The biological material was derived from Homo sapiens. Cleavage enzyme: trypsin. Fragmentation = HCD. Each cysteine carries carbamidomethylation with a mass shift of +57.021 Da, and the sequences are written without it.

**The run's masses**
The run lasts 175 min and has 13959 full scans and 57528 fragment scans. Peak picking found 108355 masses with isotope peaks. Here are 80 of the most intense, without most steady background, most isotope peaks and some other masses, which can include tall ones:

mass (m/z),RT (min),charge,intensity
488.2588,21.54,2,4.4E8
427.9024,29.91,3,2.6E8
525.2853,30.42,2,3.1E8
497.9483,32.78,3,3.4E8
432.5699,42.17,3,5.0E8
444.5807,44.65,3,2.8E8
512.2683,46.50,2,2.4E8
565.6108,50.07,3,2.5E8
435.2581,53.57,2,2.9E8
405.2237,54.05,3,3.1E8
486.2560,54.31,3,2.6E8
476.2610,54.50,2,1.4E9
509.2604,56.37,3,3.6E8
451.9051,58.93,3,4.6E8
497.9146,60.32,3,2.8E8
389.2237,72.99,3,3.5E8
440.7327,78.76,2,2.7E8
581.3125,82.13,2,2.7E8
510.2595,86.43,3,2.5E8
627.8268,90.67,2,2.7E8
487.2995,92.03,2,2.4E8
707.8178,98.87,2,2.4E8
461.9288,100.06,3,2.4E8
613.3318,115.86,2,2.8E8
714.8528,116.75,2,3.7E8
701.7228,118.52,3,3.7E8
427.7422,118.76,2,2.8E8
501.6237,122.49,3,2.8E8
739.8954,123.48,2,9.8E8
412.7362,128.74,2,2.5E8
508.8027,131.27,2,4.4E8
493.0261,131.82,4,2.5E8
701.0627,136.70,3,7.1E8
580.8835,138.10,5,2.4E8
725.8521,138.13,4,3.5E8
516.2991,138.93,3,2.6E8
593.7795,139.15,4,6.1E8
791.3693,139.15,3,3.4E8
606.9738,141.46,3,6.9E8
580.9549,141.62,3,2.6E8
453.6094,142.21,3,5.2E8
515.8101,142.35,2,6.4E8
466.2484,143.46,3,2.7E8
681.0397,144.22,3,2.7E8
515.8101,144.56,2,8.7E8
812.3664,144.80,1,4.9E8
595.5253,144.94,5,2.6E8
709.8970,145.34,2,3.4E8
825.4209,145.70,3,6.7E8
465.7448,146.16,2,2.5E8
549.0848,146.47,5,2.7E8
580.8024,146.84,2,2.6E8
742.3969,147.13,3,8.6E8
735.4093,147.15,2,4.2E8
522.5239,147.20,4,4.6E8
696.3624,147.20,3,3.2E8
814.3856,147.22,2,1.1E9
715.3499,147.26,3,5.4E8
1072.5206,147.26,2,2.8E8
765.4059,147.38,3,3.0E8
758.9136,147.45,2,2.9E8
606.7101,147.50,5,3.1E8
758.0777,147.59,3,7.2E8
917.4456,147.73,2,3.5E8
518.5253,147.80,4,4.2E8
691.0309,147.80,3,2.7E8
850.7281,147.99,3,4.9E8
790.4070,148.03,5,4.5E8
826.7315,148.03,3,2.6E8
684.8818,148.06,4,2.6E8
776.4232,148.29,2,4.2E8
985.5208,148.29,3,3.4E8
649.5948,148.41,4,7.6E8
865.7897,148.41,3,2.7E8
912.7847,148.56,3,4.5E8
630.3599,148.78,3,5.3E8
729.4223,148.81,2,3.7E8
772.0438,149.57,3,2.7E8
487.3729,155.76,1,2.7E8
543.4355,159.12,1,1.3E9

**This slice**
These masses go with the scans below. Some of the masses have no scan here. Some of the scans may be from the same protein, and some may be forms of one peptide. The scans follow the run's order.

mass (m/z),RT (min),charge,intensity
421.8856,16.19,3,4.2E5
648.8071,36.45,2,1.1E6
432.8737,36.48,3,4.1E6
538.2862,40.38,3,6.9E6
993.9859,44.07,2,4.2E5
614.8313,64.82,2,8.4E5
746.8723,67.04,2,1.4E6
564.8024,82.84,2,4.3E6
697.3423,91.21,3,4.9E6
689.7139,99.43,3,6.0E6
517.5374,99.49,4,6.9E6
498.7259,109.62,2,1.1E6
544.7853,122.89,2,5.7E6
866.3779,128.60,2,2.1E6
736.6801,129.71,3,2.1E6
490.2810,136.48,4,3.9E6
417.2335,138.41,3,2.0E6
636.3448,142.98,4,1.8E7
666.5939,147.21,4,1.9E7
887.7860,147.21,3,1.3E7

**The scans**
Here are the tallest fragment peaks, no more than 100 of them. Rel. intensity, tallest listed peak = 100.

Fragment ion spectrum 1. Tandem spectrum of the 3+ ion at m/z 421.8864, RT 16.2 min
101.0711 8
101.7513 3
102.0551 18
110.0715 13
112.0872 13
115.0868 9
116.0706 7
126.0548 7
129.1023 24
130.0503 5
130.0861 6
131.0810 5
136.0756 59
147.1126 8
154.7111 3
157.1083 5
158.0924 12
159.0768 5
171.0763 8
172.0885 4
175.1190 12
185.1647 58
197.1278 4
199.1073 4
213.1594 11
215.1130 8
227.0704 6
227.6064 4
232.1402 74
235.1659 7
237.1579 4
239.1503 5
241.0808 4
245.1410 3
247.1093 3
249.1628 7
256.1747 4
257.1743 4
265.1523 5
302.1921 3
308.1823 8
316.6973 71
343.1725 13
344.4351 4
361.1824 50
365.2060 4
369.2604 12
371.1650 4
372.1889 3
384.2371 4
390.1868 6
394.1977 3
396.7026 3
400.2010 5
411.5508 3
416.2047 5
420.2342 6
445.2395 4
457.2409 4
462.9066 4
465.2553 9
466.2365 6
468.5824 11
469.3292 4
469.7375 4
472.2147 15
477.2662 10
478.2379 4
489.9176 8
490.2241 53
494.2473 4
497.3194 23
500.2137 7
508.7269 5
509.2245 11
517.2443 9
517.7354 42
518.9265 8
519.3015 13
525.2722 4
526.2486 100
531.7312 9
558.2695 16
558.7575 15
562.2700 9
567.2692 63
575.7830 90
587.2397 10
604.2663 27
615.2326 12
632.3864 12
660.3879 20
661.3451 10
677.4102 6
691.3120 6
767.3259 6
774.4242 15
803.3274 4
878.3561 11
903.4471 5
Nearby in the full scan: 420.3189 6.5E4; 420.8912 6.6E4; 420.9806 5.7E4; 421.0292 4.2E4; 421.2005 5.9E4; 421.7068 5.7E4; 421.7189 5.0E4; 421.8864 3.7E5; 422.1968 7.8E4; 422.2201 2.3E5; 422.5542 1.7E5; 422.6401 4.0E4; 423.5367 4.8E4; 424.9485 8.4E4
First choice: LVRQYNEEGR (firm, 99%)
Annotation: y(1) = 175.1190; y(2) = 232.1402; y(3) = 361.1824; y(4) = 490.2241; y(5) = 604.2663; y(6) = 767.3259; y(8)²⁺ = 526.2486; y(9)²⁺ = 575.7830; b(2) = 213.1594; b(3) = 369.2604; b(4) = 497.3194; b(4)²⁺ = 249.1628; b(5) = 660.3879; b(6) = 774.4242; y(1)-H2O = 157.1083; y(1)-NH3 = 158.0924; y(2)-NH3 = 215.1130; y(3)-H2O = 343.1725; y(3)-H2O²⁺ = 172.0885; y(4)-H2O = 472.2147; y(5)-NH3 = 587.2397; y(7)-NH3 = 878.3561; y(8)-H2O²⁺ = 517.2443; y(8)-NH3²⁺ = 517.7354; y(9)-NH3²⁺ = 567.2692; a(2) = 185.1647; a(5) = 632.3864; int. VR = 256.1747; int. VRQ = 384.2371; int. RQYN = 562.2700; immonium Q = 101.0711; immonium E = 102.0551; immonium R-NH3 = 112.0872; immonium Y = 136.0756

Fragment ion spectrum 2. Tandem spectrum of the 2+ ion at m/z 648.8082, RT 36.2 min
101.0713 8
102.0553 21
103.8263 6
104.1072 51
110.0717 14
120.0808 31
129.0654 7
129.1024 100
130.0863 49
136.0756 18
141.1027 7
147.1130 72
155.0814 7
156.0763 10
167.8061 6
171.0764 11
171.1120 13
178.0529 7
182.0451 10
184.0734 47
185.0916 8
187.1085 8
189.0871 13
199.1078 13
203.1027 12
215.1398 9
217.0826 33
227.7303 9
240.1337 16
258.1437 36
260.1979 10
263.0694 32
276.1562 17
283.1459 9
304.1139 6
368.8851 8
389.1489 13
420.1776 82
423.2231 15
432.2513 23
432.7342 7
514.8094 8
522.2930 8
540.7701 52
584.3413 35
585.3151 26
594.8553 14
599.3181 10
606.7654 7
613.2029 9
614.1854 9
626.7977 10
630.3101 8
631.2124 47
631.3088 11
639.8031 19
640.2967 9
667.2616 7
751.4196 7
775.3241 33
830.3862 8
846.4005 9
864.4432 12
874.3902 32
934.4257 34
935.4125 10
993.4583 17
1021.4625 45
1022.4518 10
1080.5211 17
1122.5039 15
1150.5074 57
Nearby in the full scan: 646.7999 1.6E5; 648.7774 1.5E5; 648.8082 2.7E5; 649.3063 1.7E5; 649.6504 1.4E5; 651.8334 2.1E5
First choice: TDSEARDVFEK (firm, 99%)
Annotation: y(1) = 147.1130; y(2) = 276.1562; y(3) = 423.2231; y(4) = 522.2930; y(7)²⁺ = 432.7342; y(9) = 1080.5211; y(9)²⁺ = 540.7701; b(2) = 217.0826; b(3) = 304.1139; b(7) = 775.3241; b(8) = 874.3902; b(9) = 1021.4625; b(10) = 1150.5074; y(1)-H2O = 129.1024; y(1)-NH3 = 130.0863; y(2)-H2O = 258.1437; a(2) = 189.0871; a(8) = 846.4005; a(9) = 993.4583; a(10) = 1122.5039; precursor-H2O²⁺ = 639.8031; precursor-NH3²⁺ = 640.2967; immonium E = 102.0553; immonium F = 120.0808

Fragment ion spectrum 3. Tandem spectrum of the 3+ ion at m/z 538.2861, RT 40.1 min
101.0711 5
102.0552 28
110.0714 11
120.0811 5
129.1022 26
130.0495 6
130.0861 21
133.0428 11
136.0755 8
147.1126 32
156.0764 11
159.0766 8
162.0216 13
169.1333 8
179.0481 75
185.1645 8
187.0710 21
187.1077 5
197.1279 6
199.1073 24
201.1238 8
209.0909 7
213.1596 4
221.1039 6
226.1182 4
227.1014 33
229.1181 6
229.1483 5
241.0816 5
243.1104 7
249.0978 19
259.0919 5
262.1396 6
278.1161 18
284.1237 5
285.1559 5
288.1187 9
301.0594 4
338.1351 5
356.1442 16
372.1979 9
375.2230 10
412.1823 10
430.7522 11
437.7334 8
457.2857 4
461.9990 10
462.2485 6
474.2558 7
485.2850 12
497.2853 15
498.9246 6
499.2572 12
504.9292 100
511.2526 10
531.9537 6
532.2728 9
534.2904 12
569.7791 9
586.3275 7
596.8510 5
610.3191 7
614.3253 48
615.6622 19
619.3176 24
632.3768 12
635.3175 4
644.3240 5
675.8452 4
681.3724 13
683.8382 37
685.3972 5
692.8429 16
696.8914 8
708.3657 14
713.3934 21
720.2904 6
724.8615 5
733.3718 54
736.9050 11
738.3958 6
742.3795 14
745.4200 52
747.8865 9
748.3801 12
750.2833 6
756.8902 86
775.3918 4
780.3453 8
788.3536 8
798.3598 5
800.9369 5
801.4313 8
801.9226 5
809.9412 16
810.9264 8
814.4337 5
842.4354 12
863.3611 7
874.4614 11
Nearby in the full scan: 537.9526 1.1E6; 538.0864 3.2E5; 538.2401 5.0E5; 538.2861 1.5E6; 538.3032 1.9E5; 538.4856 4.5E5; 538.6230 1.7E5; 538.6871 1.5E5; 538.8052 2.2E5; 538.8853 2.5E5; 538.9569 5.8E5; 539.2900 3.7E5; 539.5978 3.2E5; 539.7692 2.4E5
First choice: VPQRAGEVERDLDK as its M+1 isotope (firm, 99%)
Annotation: y(1) = 147.1126; y(2) = 262.1396; y(3) = 375.2230; y(6) = 775.3918; y(7) = 874.4614; y(7)²⁺ = 437.7334; y(12)²⁺ = 708.3657; y(13)²⁺ = 756.8902; y(13)³⁺ = 504.9292; b(2) = 197.1279; b(11)²⁺ = 619.3176; b(13)²⁺ = 733.3718; y(1)-H2O = 129.1022; y(1)-NH3 = 130.0861; y(13)-H2O²⁺ = 747.8865; y(13)-NH3²⁺ = 748.3801; b(13)-NH3²⁺ = 724.8615; a(2) = 169.1333; precursor-H2O³⁺ = 531.9537; precursor-NH3³⁺ = 532.2728; immonium Q = 101.0711; immonium E = 102.0552

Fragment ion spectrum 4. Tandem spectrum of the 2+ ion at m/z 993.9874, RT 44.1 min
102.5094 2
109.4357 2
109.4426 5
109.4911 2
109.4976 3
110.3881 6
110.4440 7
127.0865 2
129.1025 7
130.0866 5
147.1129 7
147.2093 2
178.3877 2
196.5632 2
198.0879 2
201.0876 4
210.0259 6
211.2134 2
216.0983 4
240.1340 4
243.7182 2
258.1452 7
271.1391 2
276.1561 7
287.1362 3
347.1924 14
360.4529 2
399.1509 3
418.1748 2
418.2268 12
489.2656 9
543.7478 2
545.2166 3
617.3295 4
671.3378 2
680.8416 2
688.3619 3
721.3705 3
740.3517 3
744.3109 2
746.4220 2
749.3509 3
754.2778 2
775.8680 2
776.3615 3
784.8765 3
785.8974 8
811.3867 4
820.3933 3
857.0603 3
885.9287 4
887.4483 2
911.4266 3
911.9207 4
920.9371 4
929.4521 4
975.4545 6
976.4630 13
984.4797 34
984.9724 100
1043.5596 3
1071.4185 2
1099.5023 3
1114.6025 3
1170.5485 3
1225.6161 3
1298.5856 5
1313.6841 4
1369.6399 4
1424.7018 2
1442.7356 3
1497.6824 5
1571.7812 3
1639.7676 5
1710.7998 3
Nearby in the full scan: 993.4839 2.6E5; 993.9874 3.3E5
First choice: QSAEEQAQARAQAQAAAEK as its M+1 isotope (firm, 99%)
Annotation: y(1) = 147.1129; y(2) = 276.1561; y(3) = 347.1924; y(4) = 418.2268; y(5) = 489.2656; y(6) = 617.3295; y(7) = 688.3619; y(9) = 887.4483; y(10) = 1043.5596; y(11) = 1114.6025; y(13) = 1313.6841; y(14)²⁺ = 721.3705; y(15)²⁺ = 785.8974; y(17)²⁺ = 885.9287; y(18)²⁺ = 929.4521; b(2) = 216.0983; b(3) = 287.1362; b(5) = 545.2166; b(7) = 744.3109; b(10) = 1099.5023; b(11) = 1170.5485; b(12) = 1298.5856; b(13) = 1369.6399; b(14) = 1497.6824; b(14)²⁺ = 749.3509; b(15)²⁺ = 784.8765; b(16) = 1639.7676; b(16)²⁺ = 820.3933; b(17) = 1710.7998; y(1)-H2O = 129.1025; y(1)-NH3 = 130.0866; y(2)-H2O = 258.1452; y(7)-NH3 = 671.3378; y(12)-NH3 = 1225.6161; y(14)-NH3 = 1424.7018; y(18)-NH3²⁺ = 920.9371; b(2)-H2O = 198.0879; b(4)-NH3 = 399.1509; b(14)-H2O²⁺ = 740.3517; b(15)-H2O²⁺ = 775.8680; b(15)-NH3²⁺ = 776.3615; b(16)-H2O²⁺ = 811.3867; b(18)-H2O²⁺ = 911.4266; b(18)-NH3²⁺ = 911.9207; precursor-H2O²⁺ = 984.4797; precursor-NH3²⁺ = 984.9724; int. AE = 201.0876; int. AQA = 271.1391

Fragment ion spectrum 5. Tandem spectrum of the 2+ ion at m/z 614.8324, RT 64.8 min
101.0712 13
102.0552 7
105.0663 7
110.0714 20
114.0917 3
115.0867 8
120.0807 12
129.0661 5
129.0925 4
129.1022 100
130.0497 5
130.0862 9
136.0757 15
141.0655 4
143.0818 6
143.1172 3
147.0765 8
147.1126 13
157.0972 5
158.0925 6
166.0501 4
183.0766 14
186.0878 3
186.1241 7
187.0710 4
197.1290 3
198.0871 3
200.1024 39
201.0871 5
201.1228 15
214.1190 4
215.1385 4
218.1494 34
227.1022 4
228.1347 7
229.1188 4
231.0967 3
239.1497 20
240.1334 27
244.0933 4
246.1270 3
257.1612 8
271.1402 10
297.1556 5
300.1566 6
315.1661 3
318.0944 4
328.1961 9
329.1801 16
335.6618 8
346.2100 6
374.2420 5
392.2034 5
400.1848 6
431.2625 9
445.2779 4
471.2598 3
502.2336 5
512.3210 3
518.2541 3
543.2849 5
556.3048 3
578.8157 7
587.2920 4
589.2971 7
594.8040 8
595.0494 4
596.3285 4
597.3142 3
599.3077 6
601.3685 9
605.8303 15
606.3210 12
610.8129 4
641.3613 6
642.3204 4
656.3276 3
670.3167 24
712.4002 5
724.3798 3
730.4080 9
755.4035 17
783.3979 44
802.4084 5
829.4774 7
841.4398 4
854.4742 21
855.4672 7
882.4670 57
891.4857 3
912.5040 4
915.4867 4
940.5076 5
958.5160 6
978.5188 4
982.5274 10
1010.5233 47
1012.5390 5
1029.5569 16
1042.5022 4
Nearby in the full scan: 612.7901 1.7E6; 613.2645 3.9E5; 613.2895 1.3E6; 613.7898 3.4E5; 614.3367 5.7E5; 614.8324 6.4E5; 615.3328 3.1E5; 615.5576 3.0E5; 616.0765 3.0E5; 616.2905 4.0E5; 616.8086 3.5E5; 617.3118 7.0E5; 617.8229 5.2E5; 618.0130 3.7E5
First choice: AQAEVEGLGKGVA (firm, 99%)
Annotation: y(4) = 374.2420; y(5) = 431.2625; y(7) = 601.3685; y(8) = 730.4080; y(9) = 829.4774; y(10) = 958.5160; y(11) = 1029.5569; b(2) = 200.1024; b(3) = 271.1402; b(4) = 400.1848; y(3)-H2O = 228.1347; y(8)-H2O = 712.4002; y(10)-H2O = 940.5076; y(11)-NH3 = 1012.5390; b(2)-NH3 = 183.0766; precursor-H2O²⁺ = 605.8303; precursor-NH3²⁺ = 606.3210; immonium Q = 101.0712; immonium E = 102.0552

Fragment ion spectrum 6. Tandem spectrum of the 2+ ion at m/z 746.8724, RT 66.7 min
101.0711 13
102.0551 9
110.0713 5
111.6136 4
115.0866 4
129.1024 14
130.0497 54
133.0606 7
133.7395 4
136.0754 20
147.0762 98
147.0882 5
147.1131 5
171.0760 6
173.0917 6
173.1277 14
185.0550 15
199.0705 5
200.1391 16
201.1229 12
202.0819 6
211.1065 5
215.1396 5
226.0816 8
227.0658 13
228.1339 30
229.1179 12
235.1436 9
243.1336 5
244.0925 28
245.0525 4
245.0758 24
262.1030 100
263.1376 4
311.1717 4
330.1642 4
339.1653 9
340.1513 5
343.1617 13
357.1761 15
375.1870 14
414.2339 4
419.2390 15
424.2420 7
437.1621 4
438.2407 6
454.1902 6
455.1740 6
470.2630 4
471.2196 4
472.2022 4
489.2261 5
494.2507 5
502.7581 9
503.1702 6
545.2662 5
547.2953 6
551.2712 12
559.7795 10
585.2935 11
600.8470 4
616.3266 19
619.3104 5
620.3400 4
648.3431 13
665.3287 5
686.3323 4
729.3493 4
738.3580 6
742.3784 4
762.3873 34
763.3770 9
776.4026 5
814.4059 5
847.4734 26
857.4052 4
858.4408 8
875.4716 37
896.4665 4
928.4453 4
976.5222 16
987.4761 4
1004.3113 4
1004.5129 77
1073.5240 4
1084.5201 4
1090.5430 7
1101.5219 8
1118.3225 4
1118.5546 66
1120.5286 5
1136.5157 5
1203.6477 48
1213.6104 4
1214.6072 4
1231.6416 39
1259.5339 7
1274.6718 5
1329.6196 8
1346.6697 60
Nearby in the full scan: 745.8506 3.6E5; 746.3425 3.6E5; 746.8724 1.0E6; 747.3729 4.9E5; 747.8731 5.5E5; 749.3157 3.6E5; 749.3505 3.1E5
First choice: VYRQTNLENLDQ (firm, 99%)
Annotation: y(1) = 147.0762; y(2) = 262.1030; y(3) = 375.1870; y(4) = 489.2261; b(2) = 263.1376; b(3) = 419.2390; b(4) = 547.2953; b(5) = 648.3431; b(6) = 762.3873; b(7) = 875.4716; b(7)²⁺ = 438.2407; b(8) = 1004.5129; b(8)²⁺ = 502.7581; b(9) = 1118.5546; b(9)²⁺ = 559.7795; b(10) = 1231.6416; b(10)²⁺ = 616.3266; b(11) = 1346.6697; y(1)-NH3 = 130.0497; y(2)-H2O = 244.0925; y(2)-NH3 = 245.0758; y(3)-H2O = 357.1761; y(4)-H2O = 471.2196; y(4)-NH3 = 472.2022; y(8)-H2O = 928.4453; b(7)-NH3 = 858.4408; b(8)-NH3 = 987.4761; b(8)-NH3²⁺ = 494.2507; b(9)-NH3 = 1101.5219; b(9)-NH3²⁺ = 551.2712; b(10)-NH3 = 1214.6072; b(11)-NH3²⁺ = 665.3287; a(2) = 235.1436; a(7) = 847.4734; a(8) = 976.5222; a(10) = 1203.6477; precursor-NH3²⁺ = 738.3580; int. NL-CO = 200.1391; int. LD-CO = 201.1229; int. LE-CO = 215.1396; int. NL = 228.1339; int. LD = 229.1179; int. LE = 243.1336; int. NLD = 343.1617; int. LENL = 470.2630; immonium Q = 101.0711; immonium E = 102.0551; immonium Y = 136.0754

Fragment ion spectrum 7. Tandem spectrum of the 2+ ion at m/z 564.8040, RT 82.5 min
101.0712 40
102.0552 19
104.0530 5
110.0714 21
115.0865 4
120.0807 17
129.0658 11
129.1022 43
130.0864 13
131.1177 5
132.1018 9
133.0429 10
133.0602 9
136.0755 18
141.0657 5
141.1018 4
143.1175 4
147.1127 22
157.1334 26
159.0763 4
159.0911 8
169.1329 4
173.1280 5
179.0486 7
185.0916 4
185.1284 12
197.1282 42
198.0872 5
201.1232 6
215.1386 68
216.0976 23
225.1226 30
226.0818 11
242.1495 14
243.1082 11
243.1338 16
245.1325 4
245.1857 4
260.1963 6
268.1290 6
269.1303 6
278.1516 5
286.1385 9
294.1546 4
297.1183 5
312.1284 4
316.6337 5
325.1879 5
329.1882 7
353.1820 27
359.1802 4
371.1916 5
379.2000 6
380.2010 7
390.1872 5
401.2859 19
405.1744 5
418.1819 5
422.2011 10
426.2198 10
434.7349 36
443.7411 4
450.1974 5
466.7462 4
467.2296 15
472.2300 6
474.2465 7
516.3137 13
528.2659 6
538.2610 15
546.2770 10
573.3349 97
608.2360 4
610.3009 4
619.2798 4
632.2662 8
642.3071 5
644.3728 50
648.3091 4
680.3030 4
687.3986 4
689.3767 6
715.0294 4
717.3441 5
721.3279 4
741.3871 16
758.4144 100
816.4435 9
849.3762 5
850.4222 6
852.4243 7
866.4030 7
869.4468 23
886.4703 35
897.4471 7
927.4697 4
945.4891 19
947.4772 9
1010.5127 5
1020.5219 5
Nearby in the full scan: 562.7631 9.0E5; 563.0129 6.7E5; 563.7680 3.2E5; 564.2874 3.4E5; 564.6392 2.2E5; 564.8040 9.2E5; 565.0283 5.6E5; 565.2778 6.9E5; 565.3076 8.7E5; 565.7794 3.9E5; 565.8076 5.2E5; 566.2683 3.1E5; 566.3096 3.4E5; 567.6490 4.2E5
First choice: ELQNAGDRLL (firm, 99%)
Annotation: y(1) = 132.1018; y(2) = 245.1857; y(3) = 401.2859; y(4) = 516.3137; y(5) = 573.3349; y(6) = 644.3728; y(7) = 758.4144; y(8) = 886.4703; y(8)²⁺ = 443.7411; b(2) = 243.1338; b(3) = 371.1916; y(7)-NH3 = 741.3871; y(8)-NH3 = 869.4468; y(8)-H2O²⁺ = 434.7349; b(2)-H2O = 225.1226; b(3)-H2O = 353.1820; b(4)-H2O = 467.2296; b(5)-H2O = 538.2610; b(8)-H2O = 866.4030; a(1) = 102.0552; a(2) = 215.1386; int. AG = 129.0658; int. LQ = 242.1495; int. QN = 243.1082; immonium Q = 101.0712

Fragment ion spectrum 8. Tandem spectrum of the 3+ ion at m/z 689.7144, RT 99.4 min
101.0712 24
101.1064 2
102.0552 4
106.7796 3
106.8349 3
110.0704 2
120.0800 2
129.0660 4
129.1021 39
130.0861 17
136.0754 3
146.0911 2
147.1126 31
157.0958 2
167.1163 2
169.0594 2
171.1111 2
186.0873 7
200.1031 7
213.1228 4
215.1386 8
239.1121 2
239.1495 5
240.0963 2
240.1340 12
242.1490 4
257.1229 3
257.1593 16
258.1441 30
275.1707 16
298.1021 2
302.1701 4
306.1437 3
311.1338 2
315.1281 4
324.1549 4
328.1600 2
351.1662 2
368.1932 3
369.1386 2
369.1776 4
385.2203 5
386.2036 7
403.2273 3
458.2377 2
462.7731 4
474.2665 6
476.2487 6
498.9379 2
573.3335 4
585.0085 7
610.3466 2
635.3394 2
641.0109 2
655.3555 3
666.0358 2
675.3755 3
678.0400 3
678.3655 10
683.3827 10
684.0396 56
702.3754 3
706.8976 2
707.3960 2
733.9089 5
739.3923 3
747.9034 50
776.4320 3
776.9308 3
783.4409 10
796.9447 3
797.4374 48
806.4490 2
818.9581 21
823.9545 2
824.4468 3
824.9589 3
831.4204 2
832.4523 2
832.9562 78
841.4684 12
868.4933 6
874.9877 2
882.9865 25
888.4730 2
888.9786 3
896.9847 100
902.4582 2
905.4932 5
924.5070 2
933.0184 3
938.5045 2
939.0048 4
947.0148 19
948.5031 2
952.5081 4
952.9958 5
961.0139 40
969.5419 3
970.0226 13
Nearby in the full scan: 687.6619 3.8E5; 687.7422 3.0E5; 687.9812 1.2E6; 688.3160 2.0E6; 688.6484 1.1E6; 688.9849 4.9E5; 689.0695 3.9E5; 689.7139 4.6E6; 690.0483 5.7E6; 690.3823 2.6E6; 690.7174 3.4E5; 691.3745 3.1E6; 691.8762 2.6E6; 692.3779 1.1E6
First choice: ANEALRLRLQAEEVAQQK (firm, 99%)
Annotation: y(1) = 147.1126; y(2) = 275.1707; y(3) = 403.2273; y(4) = 474.2665; y(5) = 573.3335; y(6) = 702.3754; y(7) = 831.4204; y(8) = 902.4582; y(12)²⁺ = 706.8976; y(15)³⁺ = 585.0085; y(17)³⁺ = 666.0358; b(2) = 186.0873; b(3) = 315.1281; b(6) = 655.3555; b(8)²⁺ = 462.7731; b(12)²⁺ = 683.3827; b(13)²⁺ = 747.9034; b(14)²⁺ = 797.4374; b(15)²⁺ = 832.9562; b(16)²⁺ = 896.9847; b(17)²⁺ = 961.0139; y(1)-H2O = 129.1021; y(1)-NH3 = 130.0861; y(2)-H2O = 257.1593; y(2)-NH3 = 258.1441; y(3)-H2O = 385.2203; y(3)-NH3 = 386.2036; y(13)-NH3²⁺ = 776.4320; y(15)-NH3²⁺ = 868.4933; y(16)-NH3²⁺ = 933.0184; b(2)-NH3 = 169.0594; b(3)-NH3 = 298.1021; b(4)-NH3 = 369.1386; b(11)-NH3²⁺ = 610.3466; b(13)-NH3²⁺ = 739.3923; b(15)-H2O²⁺ = 823.9545; b(15)-NH3²⁺ = 824.4468; b(16)-NH3²⁺ = 888.4730; b(17)-NH3²⁺ = 952.5081; precursor-NH3³⁺ = 684.0396; int. VA = 171.1111; int. QA = 200.1031; int. LQ = 242.1490; int. QQ = 257.1229; int. AQQ = 328.1600; immonium Q = 101.0712; immonium K = 101.1064; immonium E = 102.0552; y(12)²⁺ iso1 = 707.3960; y(13)-NH3²⁺ iso1 = 776.9308; b(16)-NH3²⁺ iso1 = 888.9786

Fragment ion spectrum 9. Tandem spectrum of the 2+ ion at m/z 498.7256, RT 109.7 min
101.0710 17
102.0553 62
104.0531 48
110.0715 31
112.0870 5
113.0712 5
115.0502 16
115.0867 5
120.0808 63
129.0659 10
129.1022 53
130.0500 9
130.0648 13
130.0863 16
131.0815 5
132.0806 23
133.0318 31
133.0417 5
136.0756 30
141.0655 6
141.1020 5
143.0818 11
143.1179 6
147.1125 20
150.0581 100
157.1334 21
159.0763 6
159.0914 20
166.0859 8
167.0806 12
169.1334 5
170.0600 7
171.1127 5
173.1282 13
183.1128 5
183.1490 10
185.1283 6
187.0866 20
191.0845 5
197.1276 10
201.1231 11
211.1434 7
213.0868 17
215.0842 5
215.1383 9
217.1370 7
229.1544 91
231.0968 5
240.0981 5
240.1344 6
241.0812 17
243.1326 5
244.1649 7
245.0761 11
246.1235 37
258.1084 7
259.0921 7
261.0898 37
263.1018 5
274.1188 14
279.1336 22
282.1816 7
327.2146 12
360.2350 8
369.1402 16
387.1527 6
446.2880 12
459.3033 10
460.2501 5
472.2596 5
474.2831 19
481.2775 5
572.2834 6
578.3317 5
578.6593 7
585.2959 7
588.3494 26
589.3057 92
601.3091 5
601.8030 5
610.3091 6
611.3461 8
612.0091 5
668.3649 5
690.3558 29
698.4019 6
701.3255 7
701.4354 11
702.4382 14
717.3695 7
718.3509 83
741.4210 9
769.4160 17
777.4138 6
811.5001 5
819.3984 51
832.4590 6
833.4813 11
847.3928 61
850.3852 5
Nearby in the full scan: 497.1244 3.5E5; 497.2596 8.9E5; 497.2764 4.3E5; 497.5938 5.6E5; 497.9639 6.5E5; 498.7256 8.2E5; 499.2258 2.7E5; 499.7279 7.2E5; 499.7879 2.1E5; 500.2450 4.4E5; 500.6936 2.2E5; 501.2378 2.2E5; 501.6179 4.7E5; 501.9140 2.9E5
First choice: RGLFDEEM (good, 95%)
Annotation: y(1) = 150.0581; b(3) = 327.2146; b(4) = 474.2831; b(5) = 589.3057; b(6) = 718.3509; b(7) = 847.3928; y(2)-H2O = 261.0898; b(5)-NH3 = 572.2834; b(6)-NH3 = 701.3255; a(4) = 446.2880; a(6) = 690.3558; a(7) = 819.3984; immonium E = 102.0553; immonium M = 104.0531; immonium R-NH3 = 112.0870; immonium F = 120.0808

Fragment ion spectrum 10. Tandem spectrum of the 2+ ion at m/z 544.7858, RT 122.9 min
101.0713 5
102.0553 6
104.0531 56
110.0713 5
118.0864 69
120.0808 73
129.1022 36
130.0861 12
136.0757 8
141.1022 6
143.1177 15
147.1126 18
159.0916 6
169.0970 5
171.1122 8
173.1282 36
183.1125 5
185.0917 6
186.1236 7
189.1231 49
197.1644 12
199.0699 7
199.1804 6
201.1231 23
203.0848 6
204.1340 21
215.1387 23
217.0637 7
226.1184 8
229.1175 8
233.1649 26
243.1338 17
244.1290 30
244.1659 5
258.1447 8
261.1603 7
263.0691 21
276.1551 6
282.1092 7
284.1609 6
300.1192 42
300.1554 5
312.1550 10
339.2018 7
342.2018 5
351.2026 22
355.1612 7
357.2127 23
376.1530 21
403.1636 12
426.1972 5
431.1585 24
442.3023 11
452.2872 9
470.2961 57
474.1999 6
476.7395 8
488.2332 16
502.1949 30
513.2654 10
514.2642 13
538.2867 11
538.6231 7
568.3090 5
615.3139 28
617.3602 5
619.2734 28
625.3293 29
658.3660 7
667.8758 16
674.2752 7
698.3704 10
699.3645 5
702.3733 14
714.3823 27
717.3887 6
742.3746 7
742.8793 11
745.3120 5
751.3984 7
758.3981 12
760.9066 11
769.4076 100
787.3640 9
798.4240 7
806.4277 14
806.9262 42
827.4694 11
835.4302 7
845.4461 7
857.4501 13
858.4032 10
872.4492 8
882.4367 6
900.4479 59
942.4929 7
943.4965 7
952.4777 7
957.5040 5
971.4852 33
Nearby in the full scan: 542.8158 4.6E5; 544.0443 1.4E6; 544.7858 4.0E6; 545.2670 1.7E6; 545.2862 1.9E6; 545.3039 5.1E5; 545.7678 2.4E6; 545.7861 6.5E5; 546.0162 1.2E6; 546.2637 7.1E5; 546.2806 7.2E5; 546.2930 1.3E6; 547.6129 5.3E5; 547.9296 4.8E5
First choice: KDLLPSDMAV (firm, 99%)
Annotation: y(1) = 118.0864; y(2) = 189.1231; y(6) = 619.2734; y(8) = 845.4461; b(2) = 244.1290; b(3) = 357.2127; b(4) = 470.2961; b(7) = 769.4076; b(8) = 900.4479; b(9) = 971.4852; y(2)-H2O = 171.1122; b(2)-H2O = 226.1184; b(3)-H2O = 339.2018; b(4)-H2O = 452.2872; b(7)-H2O = 751.3984; b(8)-H2O = 882.4367; a(4) = 442.3023; a(8) = 872.4492; a(9) = 943.4965; int. PSD-H2O = 282.1092; int. PSD = 300.1192; int. DLL = 342.2018; int. PSDM = 431.1585; int. PSDMA = 502.1949; immonium M = 104.0531

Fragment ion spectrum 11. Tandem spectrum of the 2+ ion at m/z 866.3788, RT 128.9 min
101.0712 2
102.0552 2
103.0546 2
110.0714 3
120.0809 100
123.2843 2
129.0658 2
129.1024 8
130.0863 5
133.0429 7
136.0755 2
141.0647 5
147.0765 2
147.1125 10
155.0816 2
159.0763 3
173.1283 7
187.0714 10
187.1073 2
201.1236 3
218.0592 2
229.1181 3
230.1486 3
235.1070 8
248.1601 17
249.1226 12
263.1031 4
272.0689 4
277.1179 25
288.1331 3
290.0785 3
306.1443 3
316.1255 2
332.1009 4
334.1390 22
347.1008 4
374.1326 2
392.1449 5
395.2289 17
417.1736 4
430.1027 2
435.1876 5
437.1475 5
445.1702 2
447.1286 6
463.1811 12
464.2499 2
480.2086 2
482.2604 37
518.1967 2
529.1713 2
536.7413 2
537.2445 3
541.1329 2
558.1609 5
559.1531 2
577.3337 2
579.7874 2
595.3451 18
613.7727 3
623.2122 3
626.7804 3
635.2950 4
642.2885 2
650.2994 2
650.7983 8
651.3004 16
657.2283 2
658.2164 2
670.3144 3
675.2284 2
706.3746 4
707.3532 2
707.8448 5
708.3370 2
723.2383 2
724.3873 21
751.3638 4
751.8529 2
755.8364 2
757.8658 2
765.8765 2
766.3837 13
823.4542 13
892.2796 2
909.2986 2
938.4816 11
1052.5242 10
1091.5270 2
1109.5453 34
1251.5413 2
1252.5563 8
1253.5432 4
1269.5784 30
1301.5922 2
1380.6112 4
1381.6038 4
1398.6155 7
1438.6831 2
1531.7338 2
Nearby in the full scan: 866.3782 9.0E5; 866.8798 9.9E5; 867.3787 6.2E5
First choice: ADFECGNDVELSFTK (firm, 99%)
Annotation: y(1) = 147.1125; y(2) = 248.1601; y(3) = 395.2289; y(4) = 482.2604; y(5) = 595.3451; y(6) = 724.3873; y(7) = 823.4542; y(8) = 938.4816; y(9) = 1052.5242; y(10) = 1109.5453; y(11) = 1269.5784; y(11)²⁺ = 635.2950; y(12) = 1398.6155; b(2) = 187.0714; b(3) = 334.1390; b(4) = 463.1811; b(5) = 623.2122; b(8) = 909.2986; y(1)-H2O = 129.1024; y(1)-NH3 = 130.0863; y(2)-H2O = 230.1486; y(4)-H2O = 464.2499; y(5)-H2O = 577.3337; y(6)-H2O = 706.3746; y(6)-NH3 = 707.3532; y(10)-H2O = 1091.5270; y(11)-NH3 = 1252.5563; y(11)-NH3²⁺ = 626.7804; y(12)-H2O = 1380.6112; y(12)-NH3 = 1381.6038; b(3)-H2O = 316.1255; b(4)-H2O = 445.1702; b(8)-NH3 = 892.2796; a(2) = 159.0763; a(3) = 306.1443; a(4) = 435.1876; int. LS-CO = 173.1283; int. LS = 201.1236; int. CG = 218.0592; int. VE = 229.1181; int. SF = 235.1070; int. FT = 249.1226; int. DF = 263.1031; int. EC-H2O = 272.0689; int. FE = 277.1179; int. EC = 290.0785; int. CGN = 332.1009; int. ECG = 347.1008; int. DFE-H2O = 374.1326; int. DFE = 392.1449; int. FEC = 437.1475; int. CGND = 447.1286; immonium E = 102.0552; immonium F = 120.0809; immonium C(cam) = 133.0429

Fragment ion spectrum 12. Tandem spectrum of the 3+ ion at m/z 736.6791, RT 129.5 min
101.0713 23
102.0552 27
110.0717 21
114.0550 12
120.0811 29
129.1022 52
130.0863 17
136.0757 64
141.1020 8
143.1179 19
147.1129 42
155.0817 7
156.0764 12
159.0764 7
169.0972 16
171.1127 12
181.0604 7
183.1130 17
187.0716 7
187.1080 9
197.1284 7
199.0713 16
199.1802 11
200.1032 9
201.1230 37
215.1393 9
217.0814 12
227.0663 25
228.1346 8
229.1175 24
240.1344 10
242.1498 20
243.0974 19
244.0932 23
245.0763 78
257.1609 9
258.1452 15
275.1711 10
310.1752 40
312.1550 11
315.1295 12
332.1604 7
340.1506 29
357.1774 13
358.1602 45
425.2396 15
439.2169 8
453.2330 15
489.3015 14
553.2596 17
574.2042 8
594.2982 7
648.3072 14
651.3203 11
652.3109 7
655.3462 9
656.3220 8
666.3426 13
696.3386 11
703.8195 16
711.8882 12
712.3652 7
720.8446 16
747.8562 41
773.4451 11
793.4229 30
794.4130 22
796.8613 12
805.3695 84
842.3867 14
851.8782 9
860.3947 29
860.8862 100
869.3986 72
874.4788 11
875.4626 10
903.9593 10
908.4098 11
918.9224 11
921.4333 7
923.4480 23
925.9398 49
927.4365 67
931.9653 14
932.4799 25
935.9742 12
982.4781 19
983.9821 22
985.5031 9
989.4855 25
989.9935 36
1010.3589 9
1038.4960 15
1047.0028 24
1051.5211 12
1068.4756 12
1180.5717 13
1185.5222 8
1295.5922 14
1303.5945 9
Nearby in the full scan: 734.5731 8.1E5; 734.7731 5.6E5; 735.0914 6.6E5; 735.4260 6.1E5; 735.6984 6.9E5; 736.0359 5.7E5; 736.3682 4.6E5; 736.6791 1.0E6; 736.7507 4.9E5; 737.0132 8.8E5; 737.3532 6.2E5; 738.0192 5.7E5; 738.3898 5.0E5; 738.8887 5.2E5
First choice: EDLLQDAQDEKEQLNEYK (firm, 99%)
Annotation: y(1) = 147.1129; y(2) = 310.1752; y(3) = 439.2169; y(4) = 553.2596; y(5) = 666.3426; y(7) = 923.4480; y(9) = 1180.5717; y(10)²⁺ = 648.3072; y(12)²⁺ = 747.8562; y(13)²⁺ = 805.3695; y(14)²⁺ = 869.3986; y(15)²⁺ = 925.9398; y(16)²⁺ = 982.4781; b(2) = 245.0763; b(3) = 358.1602; y(1)-H2O = 129.1022; y(1)-NH3 = 130.0863; y(11)-NH3²⁺ = 703.8195; y(13)-NH3²⁺ = 796.8613; y(14)-H2O²⁺ = 860.3947; y(14)-NH3²⁺ = 860.8862; b(2)-H2O = 227.0663; b(3)-H2O = 340.1506; b(4)-H2O = 453.2330; a(1) = 102.0552; a(2) = 217.0814; int. DA-CO = 159.0764; int. DA = 187.0716; int. AQ = 200.1032; int. DL-CO = 201.1230; int. LN = 228.1346; int. DL = 229.1175; int. EK-H2O = 240.1344; int. LQ = 242.1498; int. QD = 244.0932; int. EK = 258.1452; int. QDA = 315.1295; int. LQD = 357.1774; immonium Q = 101.0713; immonium Y = 136.0757

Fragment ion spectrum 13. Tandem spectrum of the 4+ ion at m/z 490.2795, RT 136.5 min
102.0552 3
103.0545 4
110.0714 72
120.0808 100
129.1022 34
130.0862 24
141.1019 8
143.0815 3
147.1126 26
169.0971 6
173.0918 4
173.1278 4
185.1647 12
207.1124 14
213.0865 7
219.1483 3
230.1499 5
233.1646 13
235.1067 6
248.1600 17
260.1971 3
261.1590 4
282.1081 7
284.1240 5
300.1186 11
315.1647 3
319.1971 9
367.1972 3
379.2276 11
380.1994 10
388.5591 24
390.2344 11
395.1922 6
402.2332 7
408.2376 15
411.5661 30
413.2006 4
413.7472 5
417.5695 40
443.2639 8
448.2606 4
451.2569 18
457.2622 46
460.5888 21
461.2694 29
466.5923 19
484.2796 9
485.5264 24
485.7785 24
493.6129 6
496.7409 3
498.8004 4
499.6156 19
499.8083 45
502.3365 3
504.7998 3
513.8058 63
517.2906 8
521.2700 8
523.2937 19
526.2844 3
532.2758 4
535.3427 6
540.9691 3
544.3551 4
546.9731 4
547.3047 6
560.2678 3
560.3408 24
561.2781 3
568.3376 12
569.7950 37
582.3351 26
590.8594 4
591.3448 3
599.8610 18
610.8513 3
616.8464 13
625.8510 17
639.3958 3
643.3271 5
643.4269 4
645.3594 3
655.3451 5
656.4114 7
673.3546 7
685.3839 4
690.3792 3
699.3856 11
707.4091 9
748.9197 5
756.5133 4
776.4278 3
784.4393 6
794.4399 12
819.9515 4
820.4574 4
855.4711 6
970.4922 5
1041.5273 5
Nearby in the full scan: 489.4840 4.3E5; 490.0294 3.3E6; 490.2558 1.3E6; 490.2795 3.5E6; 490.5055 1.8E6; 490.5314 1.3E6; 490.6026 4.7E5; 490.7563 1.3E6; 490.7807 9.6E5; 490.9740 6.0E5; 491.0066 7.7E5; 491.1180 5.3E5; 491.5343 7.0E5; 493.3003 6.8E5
First choice: ARLRSLESLHSFVAAATK as its M+1 isotope (firm, 99%)
Annotation: y(1) = 147.1126; y(2) = 248.1600; y(3) = 319.1971; y(4) = 390.2344; y(5) = 461.2694; y(6) = 560.3408; y(7) = 707.4091; y(8) = 794.4399; b(7)²⁺ = 413.7472; b(8)²⁺ = 457.2622; b(9)²⁺ = 513.8058; b(10)²⁺ = 582.3351; b(10)³⁺ = 388.5591; b(11)²⁺ = 625.8510; b(11)³⁺ = 417.5695; b(12)²⁺ = 699.3856; b(12)³⁺ = 466.5923; b(13)²⁺ = 748.9197; b(13)³⁺ = 499.6156; b(14)²⁺ = 784.4393; b(14)³⁺ = 523.2937; b(15)²⁺ = 819.9515; b(15)³⁺ = 546.9731; b(16)²⁺ = 855.4711; y(1)-H2O = 129.1022; y(1)-NH3 = 130.0862; y(2)-H2O = 230.1499; y(5)-H2O = 443.2639; y(7)-NH3 = 690.3792; y(8)-H2O = 776.4278; b(8)-H2O²⁺ = 448.2606; b(9)-H2O²⁺ = 504.7998; b(11)-H2O²⁺ = 616.8464; precursor-H2O⁴⁺ = 485.5264; int. AA = 143.0815; int. AT = 173.0918; int. SF-CO = 207.1124; int. SF = 235.1067; int. AAAT = 315.1647; immonium E = 102.0552; immonium H = 110.0714; immonium F = 120.0808; precursor-H2O⁴⁺ iso1 = 485.7785; b(15)³⁺ iso1 = 547.3047; b(15)²⁺ iso1 = 820.4574

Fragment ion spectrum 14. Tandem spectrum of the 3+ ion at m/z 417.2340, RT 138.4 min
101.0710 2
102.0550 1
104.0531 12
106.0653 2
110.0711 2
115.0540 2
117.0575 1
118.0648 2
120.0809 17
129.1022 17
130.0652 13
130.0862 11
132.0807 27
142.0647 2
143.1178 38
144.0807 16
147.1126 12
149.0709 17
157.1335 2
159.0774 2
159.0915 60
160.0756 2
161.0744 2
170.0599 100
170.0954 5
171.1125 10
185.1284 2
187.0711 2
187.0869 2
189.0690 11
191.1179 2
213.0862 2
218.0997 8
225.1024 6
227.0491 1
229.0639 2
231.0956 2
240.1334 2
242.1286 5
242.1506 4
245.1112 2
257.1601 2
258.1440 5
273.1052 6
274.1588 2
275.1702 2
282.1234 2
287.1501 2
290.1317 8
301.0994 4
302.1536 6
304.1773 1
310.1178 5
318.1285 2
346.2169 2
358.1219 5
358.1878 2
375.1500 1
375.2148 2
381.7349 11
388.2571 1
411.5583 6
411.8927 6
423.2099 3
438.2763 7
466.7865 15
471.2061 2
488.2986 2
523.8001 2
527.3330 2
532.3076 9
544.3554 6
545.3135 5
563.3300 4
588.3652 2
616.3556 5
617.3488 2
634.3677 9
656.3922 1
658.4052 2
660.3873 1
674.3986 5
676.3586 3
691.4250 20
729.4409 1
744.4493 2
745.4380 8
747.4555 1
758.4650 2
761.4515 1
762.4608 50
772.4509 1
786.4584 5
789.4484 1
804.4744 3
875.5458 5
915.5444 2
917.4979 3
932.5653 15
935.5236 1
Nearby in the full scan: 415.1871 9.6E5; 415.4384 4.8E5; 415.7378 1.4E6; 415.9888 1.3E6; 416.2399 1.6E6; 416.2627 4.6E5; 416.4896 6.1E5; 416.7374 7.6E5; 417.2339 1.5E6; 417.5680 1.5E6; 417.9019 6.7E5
First choice: WMGIAFRIQK (firm, 99%)
Annotation: y(1) = 147.1126; y(2) = 275.1702; y(3) = 388.2571; y(4) = 544.3554; y(5) = 691.4250; y(5)²⁺ = 346.2169; y(6) = 762.4608; y(6)²⁺ = 381.7349; y(7) = 875.5458; y(7)²⁺ = 438.2763; y(8) = 932.5653; y(8)²⁺ = 466.7865; y(9)²⁺ = 532.3076; b(2) = 318.1285; b(3) = 375.1500; y(1)-H2O = 129.1022; y(1)-NH3 = 130.0862; y(2)-H2O = 257.1601; y(2)-NH3 = 258.1440; y(4)-NH3 = 527.3330; y(5)-NH3 = 674.3986; y(6)-NH3 = 745.4380; y(8)-NH3 = 915.5444; y(9)-NH3²⁺ = 523.8001; b(7)-NH3²⁺ = 423.2099; a(2) = 290.1317; precursor-NH3³⁺ = 411.5583; int. GI-CO = 143.1178; int. IA-CO = 157.1335; int. MG-CO = 161.0744; int. GI = 171.1125; int. IA = 185.1284; int. MG = 189.0690; int. IQ = 242.1506; int. MGI = 302.1536; int. FR = 304.1773; int. AFR = 375.2148; int. IAFR = 488.2986; immonium Q = 101.0710; immonium M = 104.0531; immonium F = 120.0809; immonium W = 159.0915; precursor-NH3³⁺ iso1 = 411.8927

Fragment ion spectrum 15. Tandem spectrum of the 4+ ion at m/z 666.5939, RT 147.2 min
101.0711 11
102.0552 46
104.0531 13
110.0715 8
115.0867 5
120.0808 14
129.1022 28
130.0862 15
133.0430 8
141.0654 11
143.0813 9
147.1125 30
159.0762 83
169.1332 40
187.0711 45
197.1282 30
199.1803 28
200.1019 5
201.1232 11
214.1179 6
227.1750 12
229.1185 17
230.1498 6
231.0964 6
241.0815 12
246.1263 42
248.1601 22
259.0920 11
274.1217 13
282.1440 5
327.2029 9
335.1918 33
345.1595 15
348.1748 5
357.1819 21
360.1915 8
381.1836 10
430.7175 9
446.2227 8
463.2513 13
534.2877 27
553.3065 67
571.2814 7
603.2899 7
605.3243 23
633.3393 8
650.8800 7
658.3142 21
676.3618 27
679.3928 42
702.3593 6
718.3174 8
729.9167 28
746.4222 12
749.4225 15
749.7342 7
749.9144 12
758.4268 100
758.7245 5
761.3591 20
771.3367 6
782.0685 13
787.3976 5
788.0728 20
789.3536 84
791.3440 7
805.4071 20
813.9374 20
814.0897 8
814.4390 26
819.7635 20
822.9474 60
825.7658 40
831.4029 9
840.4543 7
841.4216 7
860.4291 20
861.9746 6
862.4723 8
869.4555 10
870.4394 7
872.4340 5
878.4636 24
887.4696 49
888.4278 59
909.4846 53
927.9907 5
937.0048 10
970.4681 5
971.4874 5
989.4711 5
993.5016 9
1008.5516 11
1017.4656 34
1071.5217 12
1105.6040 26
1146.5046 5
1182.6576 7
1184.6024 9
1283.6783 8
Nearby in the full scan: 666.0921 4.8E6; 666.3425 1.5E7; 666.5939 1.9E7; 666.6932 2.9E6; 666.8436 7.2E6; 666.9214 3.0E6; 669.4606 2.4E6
First choice: DALDRSMVEEGTGLRLLEAAAQSTK as its M+2 isotope (firm, 99%)
Annotation: y(1) = 147.1125; y(2) = 248.1601; y(3) = 335.1918; y(4) = 463.2513; y(5) = 534.2877; y(6) = 605.3243; y(7) = 676.3618; y(8) = 805.4071; y(12)²⁺ = 650.8800; y(13)²⁺ = 679.3928; y(14)²⁺ = 729.9167; y(15)²⁺ = 758.4268; y(16)²⁺ = 822.9474; y(17)²⁺ = 887.4696; y(18)²⁺ = 937.0048; y(21)³⁺ = 749.7342; y(22)³⁺ = 788.0728; y(23)³⁺ = 825.7658; b(2) = 187.0711; b(5) = 571.2814; b(6) = 658.3142; b(7) = 789.3536; b(8) = 888.4278; b(9) = 1017.4656; b(10) = 1146.5046; b(16)²⁺ = 872.4340; b(18)²⁺ = 993.5016; y(1)-H2O = 129.1022; y(1)-NH3 = 130.0862; y(2)-H2O = 230.1498; y(4)-NH3 = 446.2227; y(8)-H2O = 787.3976; y(15)-H2O²⁺ = 749.4225; y(15)-NH3²⁺ = 749.9144; y(16)-H2O²⁺ = 813.9374; y(16)-NH3²⁺ = 814.4390; y(17)-H2O²⁺ = 878.4636; y(18)-H2O²⁺ = 927.9907; b(3)-H2O = 282.1440; b(7)-H2O = 771.3367; a(2) = 159.0762; a(7) = 761.3591; a(8) = 860.4291; a(9) = 989.4711; int. AA-CO = 115.0867; int. AA = 143.0813; int. LL-CO = 199.1803; int. AQ = 200.1019; int. LD-CO = 201.1232; int. AAA = 214.1179; int. LL = 227.1750; int. LD = 229.1185; int. EE-CO = 231.0964; int. EE-H2O = 241.0815; int. EE = 259.0920; immonium Q = 101.0711; immonium E = 102.0552; immonium M = 104.0531

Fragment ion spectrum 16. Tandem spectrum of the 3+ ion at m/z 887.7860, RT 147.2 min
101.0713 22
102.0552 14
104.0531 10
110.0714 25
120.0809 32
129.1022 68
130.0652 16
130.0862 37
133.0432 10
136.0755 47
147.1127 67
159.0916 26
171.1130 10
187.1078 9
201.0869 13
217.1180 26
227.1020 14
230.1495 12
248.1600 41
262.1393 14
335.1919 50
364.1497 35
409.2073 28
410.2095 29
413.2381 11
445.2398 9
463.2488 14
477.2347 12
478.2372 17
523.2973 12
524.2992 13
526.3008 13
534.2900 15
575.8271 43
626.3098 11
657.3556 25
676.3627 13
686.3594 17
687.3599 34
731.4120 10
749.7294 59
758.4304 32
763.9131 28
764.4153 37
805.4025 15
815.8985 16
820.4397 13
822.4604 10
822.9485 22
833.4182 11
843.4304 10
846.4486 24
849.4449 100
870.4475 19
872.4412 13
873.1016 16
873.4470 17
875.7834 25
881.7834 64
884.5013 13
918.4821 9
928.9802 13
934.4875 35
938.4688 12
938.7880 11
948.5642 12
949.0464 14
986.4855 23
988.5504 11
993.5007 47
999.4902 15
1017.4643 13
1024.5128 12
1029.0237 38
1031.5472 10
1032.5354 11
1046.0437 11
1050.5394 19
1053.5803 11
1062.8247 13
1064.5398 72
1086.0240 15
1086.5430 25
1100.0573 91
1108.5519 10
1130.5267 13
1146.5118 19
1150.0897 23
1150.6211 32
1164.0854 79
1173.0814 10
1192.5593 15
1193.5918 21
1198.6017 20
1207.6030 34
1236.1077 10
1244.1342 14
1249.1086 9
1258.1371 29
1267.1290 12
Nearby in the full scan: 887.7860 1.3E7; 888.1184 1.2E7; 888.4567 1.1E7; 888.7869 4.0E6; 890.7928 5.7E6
First choice: DALDRSMVEEGTGLRLLEAAAQSTK (firm, 99%)
Annotation: y(1) = 147.1127; y(2) = 248.1600; y(3) = 335.1919; y(4) = 463.2488; y(5) = 534.2900; y(7) = 676.3627; y(8) = 805.4025; y(9) = 918.4821; y(15)²⁺ = 758.4304; y(16)²⁺ = 822.9485; y(20)²⁺ = 1046.0437; y(24)³⁺ = 849.4449; b(9) = 1017.4643; b(10) = 1146.5118; b(15)²⁺ = 815.8985; b(16)²⁺ = 872.4412; b(17)²⁺ = 928.9802; b(18)²⁺ = 993.5007; b(19)²⁺ = 1029.0237; b(20)²⁺ = 1064.5398; b(21)²⁺ = 1100.0573; b(22)²⁺ = 1164.0854; b(23)²⁺ = 1207.6030; b(24)²⁺ = 1258.1371; y(1)-H2O = 129.1022; y(1)-NH3 = 130.0862; y(2)-H2O = 230.1495; y(3)-H2O²⁺ = 159.0916; y(4)-H2O = 445.2398; y(22)-NH3²⁺ = 1173.0814; b(23)-H2O²⁺ = 1198.6017; b(24)-H2O²⁺ = 1249.1086; precursor-H2O³⁺ = 881.7834; int. GL = 171.1130; int. EA = 201.0869; immonium Q = 101.0713; immonium E = 102.0552; immonium M = 104.0531

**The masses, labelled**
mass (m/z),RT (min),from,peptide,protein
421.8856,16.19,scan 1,LVRQYNEEGR,HNRNPUL1
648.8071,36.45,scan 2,TDSEARDVFEK,PLEC
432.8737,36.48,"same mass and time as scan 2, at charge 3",TDSEARDVFEK,PLEC
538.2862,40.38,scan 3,VPQRAGEVERDLDK as its M+1 isotope,PLEC
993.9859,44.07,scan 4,QSAEEQAQARAQAQAAAEK as its M+1 isotope,PLEC
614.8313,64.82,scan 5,AQAEVEGLGKGVA,PLEC
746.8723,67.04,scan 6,VYRQTNLENLDQ,PLEC
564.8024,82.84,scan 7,ELQNAGDRLL,PLEC
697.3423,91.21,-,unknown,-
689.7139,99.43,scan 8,ANEALRLRLQAEEVAQQK,PLEC
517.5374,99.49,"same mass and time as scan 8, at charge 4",ANEALRLRLQAEEVAQQK,PLEC
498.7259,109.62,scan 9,RGLFDEEM,PLEC
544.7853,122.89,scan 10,KDLLPSDMAV,PLEC
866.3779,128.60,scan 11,ADFECGNDVELSFTK,HNRNPUL1
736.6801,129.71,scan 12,EDLLQDAQDEKEQLNEYK,PLEC
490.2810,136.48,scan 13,ARLRSLESLHSFVAAATK as its M+1 isotope,PLEC
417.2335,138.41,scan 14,WMGIAFRIQK,HNRNPUL1
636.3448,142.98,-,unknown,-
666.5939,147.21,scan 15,DALDRSMVEEGTGLRLLEAAAQSTK as its M+2 isotope,PLEC
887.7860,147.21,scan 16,DALDRSMVEEGTGLRLLEAAAQSTK,PLEC

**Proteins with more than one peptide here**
- Scans 1, 11 and 14: 3 peptides of Heterogeneous nuclear ribonucleoprotein U-like protein 1 (HNRNPUL1, Q9BUJ2). These scans cover residues 333-347, 351-360 and 590-599 of its 856 residues.
- Scans 2, 3, 4, 5, 6, 7, 8, 9, 10, 12, 13, 15 and 16: 12 peptides of Plectin (PLEC, Q15149). These scans cover residues 347-358, 568-581, 747-764, 811-820, 898-915, 1166-1178, 1775-1792, 2256-2274, 3034-3044, 3183-3192, 4206-4213 and 4585-4609 of its 4684 residues.